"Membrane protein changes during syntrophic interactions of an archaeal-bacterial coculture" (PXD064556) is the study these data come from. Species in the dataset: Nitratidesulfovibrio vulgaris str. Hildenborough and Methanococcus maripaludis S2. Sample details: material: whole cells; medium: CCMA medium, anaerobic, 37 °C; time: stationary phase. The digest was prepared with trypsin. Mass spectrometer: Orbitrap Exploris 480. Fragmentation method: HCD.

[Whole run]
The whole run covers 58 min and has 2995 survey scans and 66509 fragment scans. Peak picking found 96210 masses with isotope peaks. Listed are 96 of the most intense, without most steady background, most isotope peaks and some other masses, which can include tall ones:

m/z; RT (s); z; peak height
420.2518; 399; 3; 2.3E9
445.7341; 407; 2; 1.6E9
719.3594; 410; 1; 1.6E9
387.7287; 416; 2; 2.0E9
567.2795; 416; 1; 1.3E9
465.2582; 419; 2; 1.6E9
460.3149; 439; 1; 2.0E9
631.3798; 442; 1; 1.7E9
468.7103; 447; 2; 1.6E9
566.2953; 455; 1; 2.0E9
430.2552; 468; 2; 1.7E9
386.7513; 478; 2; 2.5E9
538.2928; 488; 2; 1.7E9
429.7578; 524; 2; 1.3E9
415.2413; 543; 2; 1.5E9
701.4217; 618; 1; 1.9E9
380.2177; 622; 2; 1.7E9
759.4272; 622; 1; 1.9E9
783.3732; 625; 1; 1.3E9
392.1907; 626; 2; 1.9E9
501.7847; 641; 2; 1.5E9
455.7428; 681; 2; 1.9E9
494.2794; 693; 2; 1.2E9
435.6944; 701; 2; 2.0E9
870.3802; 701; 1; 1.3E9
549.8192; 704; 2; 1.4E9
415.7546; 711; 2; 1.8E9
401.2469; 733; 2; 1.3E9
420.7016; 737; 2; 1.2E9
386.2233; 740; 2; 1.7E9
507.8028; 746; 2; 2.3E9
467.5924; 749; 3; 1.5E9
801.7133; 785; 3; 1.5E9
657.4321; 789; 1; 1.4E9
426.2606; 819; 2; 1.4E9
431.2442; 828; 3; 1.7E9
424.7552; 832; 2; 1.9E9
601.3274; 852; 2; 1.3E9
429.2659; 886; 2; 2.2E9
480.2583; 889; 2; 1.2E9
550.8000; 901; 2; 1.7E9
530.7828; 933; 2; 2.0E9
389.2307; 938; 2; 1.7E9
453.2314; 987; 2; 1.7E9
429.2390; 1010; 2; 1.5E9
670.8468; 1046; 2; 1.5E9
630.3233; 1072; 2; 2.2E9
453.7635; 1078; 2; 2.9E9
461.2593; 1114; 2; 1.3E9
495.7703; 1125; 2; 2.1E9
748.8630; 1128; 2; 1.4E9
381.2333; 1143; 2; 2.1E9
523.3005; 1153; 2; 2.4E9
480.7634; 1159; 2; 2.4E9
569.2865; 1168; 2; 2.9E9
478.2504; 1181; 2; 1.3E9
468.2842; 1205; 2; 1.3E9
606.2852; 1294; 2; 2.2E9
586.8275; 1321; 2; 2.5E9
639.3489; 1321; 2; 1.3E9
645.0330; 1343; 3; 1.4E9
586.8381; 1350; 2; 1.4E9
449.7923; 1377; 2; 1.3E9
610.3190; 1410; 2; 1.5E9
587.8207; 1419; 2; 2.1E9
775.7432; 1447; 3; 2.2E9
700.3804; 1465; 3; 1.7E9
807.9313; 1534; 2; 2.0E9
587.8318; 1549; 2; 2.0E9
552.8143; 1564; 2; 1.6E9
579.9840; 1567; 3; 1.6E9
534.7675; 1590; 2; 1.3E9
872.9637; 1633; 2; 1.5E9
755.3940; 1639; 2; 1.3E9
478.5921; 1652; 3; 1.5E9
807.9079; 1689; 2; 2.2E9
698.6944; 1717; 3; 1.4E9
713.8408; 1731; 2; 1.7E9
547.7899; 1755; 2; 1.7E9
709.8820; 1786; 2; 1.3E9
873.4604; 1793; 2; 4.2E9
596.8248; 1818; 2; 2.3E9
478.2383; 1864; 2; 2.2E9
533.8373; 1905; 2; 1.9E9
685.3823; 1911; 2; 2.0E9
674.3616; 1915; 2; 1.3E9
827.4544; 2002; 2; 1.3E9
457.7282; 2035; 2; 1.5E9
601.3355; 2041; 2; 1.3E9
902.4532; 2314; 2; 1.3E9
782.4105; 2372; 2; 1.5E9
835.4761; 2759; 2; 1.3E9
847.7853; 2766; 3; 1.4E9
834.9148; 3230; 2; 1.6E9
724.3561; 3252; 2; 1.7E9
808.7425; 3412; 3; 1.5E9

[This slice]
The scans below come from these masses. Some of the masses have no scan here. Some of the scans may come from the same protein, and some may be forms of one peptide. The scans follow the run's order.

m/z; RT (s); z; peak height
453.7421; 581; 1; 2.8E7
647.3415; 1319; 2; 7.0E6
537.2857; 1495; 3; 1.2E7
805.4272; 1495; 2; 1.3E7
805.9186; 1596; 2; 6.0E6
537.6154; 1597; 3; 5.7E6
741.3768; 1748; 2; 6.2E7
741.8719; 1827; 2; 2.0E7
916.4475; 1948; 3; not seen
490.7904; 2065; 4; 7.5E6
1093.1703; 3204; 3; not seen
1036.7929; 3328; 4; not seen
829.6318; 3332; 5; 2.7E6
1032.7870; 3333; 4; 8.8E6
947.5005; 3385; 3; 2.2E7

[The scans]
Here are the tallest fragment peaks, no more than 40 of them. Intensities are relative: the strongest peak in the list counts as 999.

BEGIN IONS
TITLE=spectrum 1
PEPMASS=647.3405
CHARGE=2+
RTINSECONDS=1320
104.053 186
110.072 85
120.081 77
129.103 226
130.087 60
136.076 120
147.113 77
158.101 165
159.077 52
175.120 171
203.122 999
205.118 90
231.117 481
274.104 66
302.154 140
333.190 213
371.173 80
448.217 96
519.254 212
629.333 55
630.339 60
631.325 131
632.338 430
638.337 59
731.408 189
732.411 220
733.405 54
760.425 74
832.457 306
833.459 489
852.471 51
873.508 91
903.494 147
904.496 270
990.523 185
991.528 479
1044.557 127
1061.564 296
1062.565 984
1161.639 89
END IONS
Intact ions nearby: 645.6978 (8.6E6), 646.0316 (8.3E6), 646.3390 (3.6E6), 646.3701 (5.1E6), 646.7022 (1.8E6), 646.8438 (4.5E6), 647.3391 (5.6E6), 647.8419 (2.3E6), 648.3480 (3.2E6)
Matched peaks:
  147.113 y1 +K
  760.425 y7
  873.508 y8 +L
  274.104 b3 +SGE
  129.103 y1-H2O
  130.087 y1-NH3
  638.337 precursor-H2O++
  120.081 imm(F)
Candidate: SGEFLKDELGAK
Match confidence: 90%
Source protein: Molybdenum cofactor biosynthesis protein (moaB, Q6LX67, Methanococcus maripaludis)
Looks chimeric with: MVASATVLADSAR [z=2] - y1 175.120, b2 231.117, b3 302.154, y3 333.190, y4 448.217, y5 519.254, y6 632.338, y7 731.408, y8 832.457, y9 903.494, y10 990.523, y11 1061.564

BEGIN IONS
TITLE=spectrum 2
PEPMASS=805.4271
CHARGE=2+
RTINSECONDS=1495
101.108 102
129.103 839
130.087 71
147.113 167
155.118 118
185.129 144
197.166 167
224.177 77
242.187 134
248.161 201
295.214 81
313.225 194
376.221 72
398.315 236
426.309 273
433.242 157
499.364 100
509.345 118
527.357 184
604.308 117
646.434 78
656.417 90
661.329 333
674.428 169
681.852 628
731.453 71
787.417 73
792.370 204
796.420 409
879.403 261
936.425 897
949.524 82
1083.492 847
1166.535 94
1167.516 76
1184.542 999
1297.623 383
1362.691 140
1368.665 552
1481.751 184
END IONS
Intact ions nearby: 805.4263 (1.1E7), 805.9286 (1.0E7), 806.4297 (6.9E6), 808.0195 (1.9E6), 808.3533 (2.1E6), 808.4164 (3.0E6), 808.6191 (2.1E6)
Matched peaks:
  147.113 y1 +K
  248.161 y2 +T
  376.221 y4 +GA
  433.242 y5 +G
  604.308 y7 +GN
  661.329 y8 +G
  792.370 y9 +M
  879.403 y10 +S
  936.425 y11 +G
  1083.492 y12 +F
  1184.542 y13 +T
  1297.623 y14 +L
  1368.665 y15 +A
  1481.751 y16 +L
  242.187 b2 +KL
  313.225 b3 +A
  426.309 b4 +L
  527.357 b5 +T
  674.428 b6 +F
  731.453 b7 +G
  949.524 b9 +SM
  1362.691 b15
  681.852 b15++
  129.103 y1-H2O
  130.087 y1-NH3
  1166.535 y13-H2O
  1167.516 y13-NH3
  224.177 b2-H2O
  295.214 b3-H2O
  509.345 b5-H2O
  656.417 b6-H2O
  101.108 a1
  398.315 a4
  499.364 a5
  646.434 a6
  796.420 precursor-H2O++
  185.129 int(LA)
Candidate: KLALTFGSMGGNGGATK
Match confidence: 99%
Source protein: Flavodoxin:Beta-lactamase-like (MMP1135, Q6LY56, Methanococcus maripaludis)

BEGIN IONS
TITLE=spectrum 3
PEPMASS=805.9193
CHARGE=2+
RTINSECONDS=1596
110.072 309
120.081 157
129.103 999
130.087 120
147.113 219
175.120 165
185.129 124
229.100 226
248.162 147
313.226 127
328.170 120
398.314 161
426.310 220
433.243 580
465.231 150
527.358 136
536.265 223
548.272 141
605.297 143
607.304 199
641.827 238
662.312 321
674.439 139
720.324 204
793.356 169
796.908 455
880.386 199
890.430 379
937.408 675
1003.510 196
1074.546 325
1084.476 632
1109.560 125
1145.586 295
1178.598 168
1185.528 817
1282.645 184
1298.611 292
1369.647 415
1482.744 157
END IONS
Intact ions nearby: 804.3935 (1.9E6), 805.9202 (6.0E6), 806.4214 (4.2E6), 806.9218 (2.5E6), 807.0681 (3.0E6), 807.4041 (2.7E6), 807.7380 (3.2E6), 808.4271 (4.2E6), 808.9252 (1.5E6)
Relative to scan 2, the neutral mass is about 0.98 Da heavier. The peaks in common include scan 2's b3, b4, b5, y1, y2 and y5. Shifted by that mass: scan 2's y7 to 605.297, y8 to 662.312, y9 to 793.356, y10 to 880.386, y11 to 937.408.
Matched peaks:
  147.113 y1 +K
  248.162 y2 +T
  433.243 y5 +GGA
  548.272 y6 +N[Deamidated]
  605.297 y7 +G
  662.312 y8 +G
  793.356 y9 +M
  880.386 y10 +S
  937.408 y11 +G
  1084.476 y12 +F
  1185.528 y13 +T
  1298.611 y14 +L
  1369.647 y15 +A
  1482.744 y16 +L
  313.226 b3 +KLA
  426.310 b4 +L
  527.358 b5 +T
  1178.598 b12
  129.103 y1-H2O
  130.087 y1-NH3
  398.314 a4
  796.908 precursor-H2O++
  185.129 int(LA)
  120.081 imm(F)
Candidate: KLALTFGSMGGN[Deamidated]GGATK
Match confidence: 99%
Source protein: Flavodoxin:Beta-lactamase-like (MMP1135, Q6LY56, Methanococcus maripaludis)

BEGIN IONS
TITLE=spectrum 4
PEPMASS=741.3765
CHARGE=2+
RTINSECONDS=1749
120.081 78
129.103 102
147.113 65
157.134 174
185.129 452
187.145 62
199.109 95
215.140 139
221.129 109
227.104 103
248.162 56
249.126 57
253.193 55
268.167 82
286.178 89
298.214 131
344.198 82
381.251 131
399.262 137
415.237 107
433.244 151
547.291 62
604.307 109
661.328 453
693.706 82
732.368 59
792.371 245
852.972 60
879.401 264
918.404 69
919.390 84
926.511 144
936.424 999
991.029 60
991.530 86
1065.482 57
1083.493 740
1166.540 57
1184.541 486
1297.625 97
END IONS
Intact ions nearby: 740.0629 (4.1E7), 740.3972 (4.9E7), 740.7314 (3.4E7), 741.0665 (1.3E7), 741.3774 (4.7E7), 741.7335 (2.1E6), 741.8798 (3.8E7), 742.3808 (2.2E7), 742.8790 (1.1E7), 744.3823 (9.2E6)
Relative to scan 2, the neutral mass is about 128.10 Da lighter. Shared peaks include that scan's y7, y8, y9, y10, y11, y12, y13 and y14. Moved by the same mass: that scan's b3 to 185.129 (b2 here), b4 to 298.214 (b3 here), b5 to 399.262 (b4 here).
Matched peaks:
  147.113 y1 +K
  248.162 y2 +T
  433.244 y5 +GGA
  547.291 y6 +N
  604.307 y7 +G
  661.328 y8 +G
  792.371 y9 +M
  879.401 y10 +S
  936.424 y11 +G
  1083.493 y12 +F
  1184.541 y13 +T
  1297.625 y14 +L
  185.129 b2 +LA
  298.214 b3 +L
  399.262 b4 +T
  129.103 y1-H2O
  919.390 y11-NH3
  1065.482 y12-H2O
  1166.540 y13-H2O
  381.251 b4-H2O
  157.134 a2
  732.368 precursor-H2O++
  187.145 int(LT-CO)
  215.140 int(LT)
  221.129 int(TF-CO)
  249.126 int(TF)
  268.167 int(ALT-H2O)
  286.178 int(ALT)
  120.081 imm(F)
Candidate: LALTFGSMGGNGGATK
Match confidence: 99%
Source protein: Flavodoxin:Beta-lactamase-like (MMP1135, Q6LY56, Methanococcus maripaludis)

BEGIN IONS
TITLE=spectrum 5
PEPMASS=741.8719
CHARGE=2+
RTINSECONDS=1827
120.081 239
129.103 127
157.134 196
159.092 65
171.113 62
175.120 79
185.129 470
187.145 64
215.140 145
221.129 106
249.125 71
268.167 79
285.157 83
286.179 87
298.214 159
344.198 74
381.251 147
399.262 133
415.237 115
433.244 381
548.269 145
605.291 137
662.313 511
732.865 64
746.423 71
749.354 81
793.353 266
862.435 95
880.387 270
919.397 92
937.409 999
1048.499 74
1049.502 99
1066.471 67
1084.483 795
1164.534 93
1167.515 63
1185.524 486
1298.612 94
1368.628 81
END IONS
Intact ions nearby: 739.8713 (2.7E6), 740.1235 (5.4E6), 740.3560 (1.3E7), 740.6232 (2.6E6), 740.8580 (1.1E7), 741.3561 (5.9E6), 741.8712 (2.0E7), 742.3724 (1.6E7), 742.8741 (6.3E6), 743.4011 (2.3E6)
Compared with scan 4, this peptide measures about 0.99 Da heavier. The peaks in common include scan 4's b2, b3, b4 and y5. Moved by the same mass: that scan's y6 to 548.269, y7 to 605.291, y8 to 662.313, y9 to 793.353, y10 to 880.387.
Matched peaks:
  433.244 y5
  548.269 y6 +N[Deamidated]
  605.291 y7 +G
  662.313 y8 +G
  793.353 y9 +M
  880.387 y10 +S
  937.409 y11 +G
  1084.483 y12 +F
  1185.524 y13 +T
  1298.612 y14 +L
  185.129 b2 +LA
  298.214 b3 +L
  399.262 b4 +T
  1164.534 b13
  129.103 y1-H2O
  919.397 y11-H2O
  1066.471 y12-H2O
  1167.515 y13-H2O
  381.251 b4-H2O
  157.134 a2
  732.865 precursor-H2O++
  187.145 int(LT-CO)
  215.140 int(LT)
  221.129 int(TF-CO)
  249.125 int(TF)
  268.167 int(ALT-H2O)
  286.179 int(ALT)
  120.081 imm(F)
Candidate: LALTFGSMGGN[Deamidated]GGATK
Match confidence: 99%
Source protein: Flavodoxin:Beta-lactamase-like (MMP1135, Q6LY56, Methanococcus maripaludis)

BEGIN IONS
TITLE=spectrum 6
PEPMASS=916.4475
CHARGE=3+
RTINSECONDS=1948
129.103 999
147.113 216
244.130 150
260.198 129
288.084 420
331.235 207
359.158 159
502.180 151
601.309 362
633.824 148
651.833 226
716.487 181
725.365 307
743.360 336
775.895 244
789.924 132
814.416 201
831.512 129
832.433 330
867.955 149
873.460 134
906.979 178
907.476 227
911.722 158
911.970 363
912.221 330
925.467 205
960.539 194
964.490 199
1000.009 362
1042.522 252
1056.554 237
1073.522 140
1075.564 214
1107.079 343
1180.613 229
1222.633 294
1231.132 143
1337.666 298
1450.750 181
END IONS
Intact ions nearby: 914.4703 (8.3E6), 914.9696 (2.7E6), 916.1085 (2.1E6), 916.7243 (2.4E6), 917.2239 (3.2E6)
Matched peaks: no ion series assigned
Candidate: none found

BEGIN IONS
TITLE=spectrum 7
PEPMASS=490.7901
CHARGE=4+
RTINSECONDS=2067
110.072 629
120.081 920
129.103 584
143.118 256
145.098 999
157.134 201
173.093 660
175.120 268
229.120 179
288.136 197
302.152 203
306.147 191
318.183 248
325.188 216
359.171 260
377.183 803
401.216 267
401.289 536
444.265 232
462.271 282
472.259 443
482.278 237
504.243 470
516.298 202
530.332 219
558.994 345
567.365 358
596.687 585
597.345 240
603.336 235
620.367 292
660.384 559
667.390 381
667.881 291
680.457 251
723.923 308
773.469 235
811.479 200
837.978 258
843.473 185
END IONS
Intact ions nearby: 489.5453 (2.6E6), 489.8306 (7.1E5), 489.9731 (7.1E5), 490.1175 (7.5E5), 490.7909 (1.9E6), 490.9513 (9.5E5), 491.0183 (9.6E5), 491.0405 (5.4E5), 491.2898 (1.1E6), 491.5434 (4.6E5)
Matched peaks:
  567.365 y5
  680.457 y6 +I
  603.336 y11++
  667.390 y12++ +K
  723.923 y13++ +I
  837.978 y15++ +DI
  558.994 y15+++
  596.687 y16+++ +L
  620.367 y17+++ +A
  173.093 b2 +TA
  129.103 y1-H2O
  145.098 a2
  110.072 imm(H)
Candidate: TALDIIKTETGHIIGHIK
Match confidence: 75%
Other candidates: TALDIIKTETGHILGHIK, 10%
Mass alone cannot separate the I and L versions.
Source protein: Molybdenum cofactor biosynthesis protein (moaB, Q6LX67, Methanococcus maripaludis)

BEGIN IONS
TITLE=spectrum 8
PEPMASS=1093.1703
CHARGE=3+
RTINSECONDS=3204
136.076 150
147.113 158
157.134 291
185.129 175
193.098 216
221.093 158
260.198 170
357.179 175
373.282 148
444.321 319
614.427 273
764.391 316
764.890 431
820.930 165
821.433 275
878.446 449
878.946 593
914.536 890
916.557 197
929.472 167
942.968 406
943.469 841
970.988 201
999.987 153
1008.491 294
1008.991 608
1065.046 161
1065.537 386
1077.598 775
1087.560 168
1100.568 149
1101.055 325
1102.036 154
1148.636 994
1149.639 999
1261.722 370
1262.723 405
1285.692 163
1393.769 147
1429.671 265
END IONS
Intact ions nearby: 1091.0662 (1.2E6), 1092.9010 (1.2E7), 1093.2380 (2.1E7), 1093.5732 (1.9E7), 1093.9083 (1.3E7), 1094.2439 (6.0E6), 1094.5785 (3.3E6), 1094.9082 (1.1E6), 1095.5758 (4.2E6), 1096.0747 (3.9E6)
Matched peaks: no ion series assigned
Candidate: not identified
Part of the spectrum fits: ALSEEKRDELLNEIDEMIAYGQDGIALIK [z=3] - y1 147.113, b2 185.129, y2 260.198, y3 373.282, y4 444.321, y6 614.427, y9 914.536, b8 929.472, y10 1077.598, y11 1148.636, y12 1261.722

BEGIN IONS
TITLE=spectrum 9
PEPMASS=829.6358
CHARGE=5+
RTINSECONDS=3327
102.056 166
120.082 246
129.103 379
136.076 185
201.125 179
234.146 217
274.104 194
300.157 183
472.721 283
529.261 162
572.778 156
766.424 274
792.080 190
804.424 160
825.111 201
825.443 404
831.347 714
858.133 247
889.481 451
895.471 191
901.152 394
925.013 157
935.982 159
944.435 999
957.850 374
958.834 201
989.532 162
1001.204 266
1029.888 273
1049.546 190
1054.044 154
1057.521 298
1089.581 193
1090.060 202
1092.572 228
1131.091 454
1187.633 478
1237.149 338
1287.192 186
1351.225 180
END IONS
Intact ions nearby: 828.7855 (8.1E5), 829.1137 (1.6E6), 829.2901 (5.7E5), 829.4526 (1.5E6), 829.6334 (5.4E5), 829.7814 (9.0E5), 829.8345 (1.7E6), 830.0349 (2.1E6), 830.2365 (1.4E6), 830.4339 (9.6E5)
Matched peaks:
  234.146 y2 +SK
  766.424 y13++
  935.982 y16++ +HSD
  1049.546 y18++ +NL
  1131.091 y19++ +Y
  1187.633 y20++ +I
  792.080 y20+++
  1237.149 y21++ +V
  825.111 y21+++
  858.133 y22+++ +V
  1351.225 y23++ +E
  901.152 y23+++
  957.850 y25+++ +GI
  1029.888 y27+++ +SE
  831.347 b8
  944.435 b9 +L
  472.721 b9++
  1057.521 b10 +L
  529.261 b10++
  572.778 b11++ +S
  804.424 b22+++
  129.103 y1-H2O
  201.125 int(LS)
  274.104 int(SEG)
  300.157 int(EGL)
  102.056 imm(E)
  120.082 imm(F)
  136.076 imm(Y)
  825.443 y21+++ iso1
Candidate: M[Oxidation]AHAFAEGLLSEGIEVVIYNLHSDERSEIVKDILDSK
Match confidence: 90%
Source protein: Flavodoxin:Beta-lactamase-like (MMP1135, Q6LY56, Methanococcus maripaludis)

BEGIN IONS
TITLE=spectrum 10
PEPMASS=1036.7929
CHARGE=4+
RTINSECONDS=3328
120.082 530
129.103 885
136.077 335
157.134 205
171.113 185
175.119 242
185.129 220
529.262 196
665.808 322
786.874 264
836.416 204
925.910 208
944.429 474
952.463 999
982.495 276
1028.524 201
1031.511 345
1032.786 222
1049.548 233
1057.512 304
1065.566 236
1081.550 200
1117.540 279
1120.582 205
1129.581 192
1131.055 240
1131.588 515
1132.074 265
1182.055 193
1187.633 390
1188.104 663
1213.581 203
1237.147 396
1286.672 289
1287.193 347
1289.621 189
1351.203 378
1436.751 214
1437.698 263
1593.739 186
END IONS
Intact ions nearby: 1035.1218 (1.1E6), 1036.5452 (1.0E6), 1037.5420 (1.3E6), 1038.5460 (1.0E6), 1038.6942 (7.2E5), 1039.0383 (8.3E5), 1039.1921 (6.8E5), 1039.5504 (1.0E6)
The same neutral mass as scan 9, at another charge and at about the same time. The peaks in common include scan 9's b9, b10, b10++, y18++, y20++, y21++ and y23++.
Matched peaks:
  1049.548 y18++
  1131.055 y19++ +Y
  1187.633 y20++ +I
  1237.147 y21++ +V
  1286.672 y22++ +V
  1351.203 y23++ +E
  944.429 b9
  1057.512 b10 +L
  529.262 b10++
  665.808 b13++ +SEG
  786.874 b15++ +IE
  836.416 b16++ +V
  129.103 y1-H2O
  120.082 imm(F)
  136.077 imm(Y)
Candidate: M[Oxidation]AHAFAEGLLSEGIEVVIYNLHSDERSEIVKDILDSK
Match confidence: 90%
Source protein: Flavodoxin:Beta-lactamase-like (MMP1135, Q6LY56, Methanococcus maripaludis)

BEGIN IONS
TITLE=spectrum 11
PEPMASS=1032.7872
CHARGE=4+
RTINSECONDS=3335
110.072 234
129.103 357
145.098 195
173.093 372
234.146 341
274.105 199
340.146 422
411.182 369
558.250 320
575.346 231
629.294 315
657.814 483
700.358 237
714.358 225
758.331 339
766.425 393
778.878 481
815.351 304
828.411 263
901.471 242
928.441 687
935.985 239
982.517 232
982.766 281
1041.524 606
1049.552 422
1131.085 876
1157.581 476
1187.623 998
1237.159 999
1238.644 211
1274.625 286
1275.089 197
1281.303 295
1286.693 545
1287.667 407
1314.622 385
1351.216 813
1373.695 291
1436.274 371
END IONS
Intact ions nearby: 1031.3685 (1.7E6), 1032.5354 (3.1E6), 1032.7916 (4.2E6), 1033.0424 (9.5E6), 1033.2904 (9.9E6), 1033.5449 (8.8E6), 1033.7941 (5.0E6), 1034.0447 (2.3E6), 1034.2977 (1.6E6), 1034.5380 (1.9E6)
Relative to scan 10, this peptide measures about 16.02 Da lighter. The peaks in common include that scan's y18++, y20++, y21++, y22++ and y23++. Shifted by that mass, divided by the ion's charge: scan 10's b15++ to 778.878, b16++ to 828.411.
Matched peaks:
  234.146 y2 +SK
  575.346 y5 +ILD
  766.425 y13++
  935.985 y16++ +HSD
  1049.552 y18++ +NL
  1131.085 y19++ +Y
  1187.623 y20++ +I
  1237.159 y21++ +V
  1286.693 y22++ +V
  1351.216 y23++ +E
  1436.274 y25++ +GI
  340.146 b3 +MAH
  411.182 b4 +A
  558.250 b5 +F
  629.294 b6 +A
  758.331 b7 +E
  815.351 b8 +G
  928.441 b9 +L
  1041.524 b10 +L
  1314.622 b13 +SEG
  657.814 b13++
  714.358 b14++ +I
  778.878 b15++ +E
  828.411 b16++ +V
  129.103 y1-H2O
  274.105 int(SEG)
  110.072 imm(H)
Candidate: MAHAFAEGLLSEGIEVVIYNLHSDERSEIVKDILDSK
Match confidence: 99%
Source protein: Flavodoxin:Beta-lactamase-like (MMP1135, Q6LY56, Methanococcus maripaludis)

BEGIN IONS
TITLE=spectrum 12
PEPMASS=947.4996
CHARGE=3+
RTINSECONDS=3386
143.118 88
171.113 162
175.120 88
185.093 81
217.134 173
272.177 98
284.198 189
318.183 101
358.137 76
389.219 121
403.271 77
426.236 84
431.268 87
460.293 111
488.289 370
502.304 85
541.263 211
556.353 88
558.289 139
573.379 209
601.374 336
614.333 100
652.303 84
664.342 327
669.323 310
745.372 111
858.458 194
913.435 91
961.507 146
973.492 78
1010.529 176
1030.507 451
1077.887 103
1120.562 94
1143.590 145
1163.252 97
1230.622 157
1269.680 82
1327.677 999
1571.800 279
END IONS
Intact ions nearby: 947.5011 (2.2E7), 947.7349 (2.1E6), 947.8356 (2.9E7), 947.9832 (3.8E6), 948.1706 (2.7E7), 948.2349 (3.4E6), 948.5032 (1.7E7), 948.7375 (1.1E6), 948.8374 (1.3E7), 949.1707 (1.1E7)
Matched peaks:
  175.120 y1 +R
  614.333 y4 +YYL
  745.372 y5 +M
  858.458 y6 +L
  973.492 y7 +D
  1030.507 y8 +G
  1143.590 y9 +I
  1230.622 y10 +S
  1327.677 y11 +P
  664.342 y11++
  1571.800 y13 +PF
  1120.562 y19++
  171.113 b2 +AV
  284.198 b3 +L
  431.268 b4 +F
  488.289 b5 +G
  601.374 b6 +I
  1269.680 b12
  143.118 a2
  403.271 a4
  460.293 a5
  573.379 a6
  185.093 int(PS)
  318.183 int(LFG)
  358.137 int(NDQ)
  426.236 int(PTIN)
  541.263 int(PTIND)
  669.323 int(PTINDQ)
Candidate: AVLFGIPTINDQPFPSIGDLMYYLR
Match confidence: 99%
Source protein: Flavodoxin:Beta-lactamase-like (MMP1135, Q6LY56, Methanococcus maripaludis)

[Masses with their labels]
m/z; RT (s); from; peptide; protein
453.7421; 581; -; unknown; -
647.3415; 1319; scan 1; SGEFLKDELGAK; moaB
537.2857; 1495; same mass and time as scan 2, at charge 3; KLALTFGSMGGNGGATK; Flavodoxin:Beta-lactamase-like (Q6LY56)
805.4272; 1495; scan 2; KLALTFGSMGGNGGATK; Flavodoxin:Beta-lactamase-like (Q6LY56)
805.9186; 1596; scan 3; KLALTFGSMGGN[Deamidated]GGATK; Flavodoxin:Beta-lactamase-like (Q6LY56)
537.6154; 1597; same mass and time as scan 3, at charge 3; KLALTFGSMGGN[Deamidated]GGATK; Flavodoxin:Beta-lactamase-like (Q6LY56)
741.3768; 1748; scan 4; LALTFGSMGGNGGATK; Flavodoxin:Beta-lactamase-like (Q6LY56)
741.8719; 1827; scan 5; LALTFGSMGGN[Deamidated]GGATK; Flavodoxin:Beta-lactamase-like (Q6LY56)
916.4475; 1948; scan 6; unknown; -
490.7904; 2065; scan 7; TALDIIKTETGHIIGHIK (I or L uncertain); moaB
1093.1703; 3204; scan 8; unknown; -
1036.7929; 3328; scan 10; M[Oxidation]AHAFAEGLLSEGIEVVIYNLHSDERSEIVKDILDSK; Flavodoxin:Beta-lactamase-like (Q6LY56)
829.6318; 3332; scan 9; M[Oxidation]AHAFAEGLLSEGIEVVIYNLHSDERSEIVKDILDSK; Flavodoxin:Beta-lactamase-like (Q6LY56)
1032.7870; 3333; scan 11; MAHAFAEGLLSEGIEVVIYNLHSDERSEIVKDILDSK; Flavodoxin:Beta-lactamase-like (Q6LY56)
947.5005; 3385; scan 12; AVLFGIPTINDQPFPSIGDLMYYLR; Flavodoxin:Beta-lactamase-like (Q6LY56)

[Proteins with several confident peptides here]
- Scans 1 and 7: 2 peptides of Molybdenum cofactor biosynthesis protein (moaB, Q6LX67, Methanococcus maripaludis). These scans cover residues 33-44 and 144-161 of its 161 residues.
- Scans 2, 3, 4, 5, 9, 10, 11 and 12: 4 peptides of Flavodoxin:Beta-lactamase-like (MMP1135, Q6LY56, Methanococcus maripaludis). These scans cover residues 274-335 and 346-362 of its 406 residues.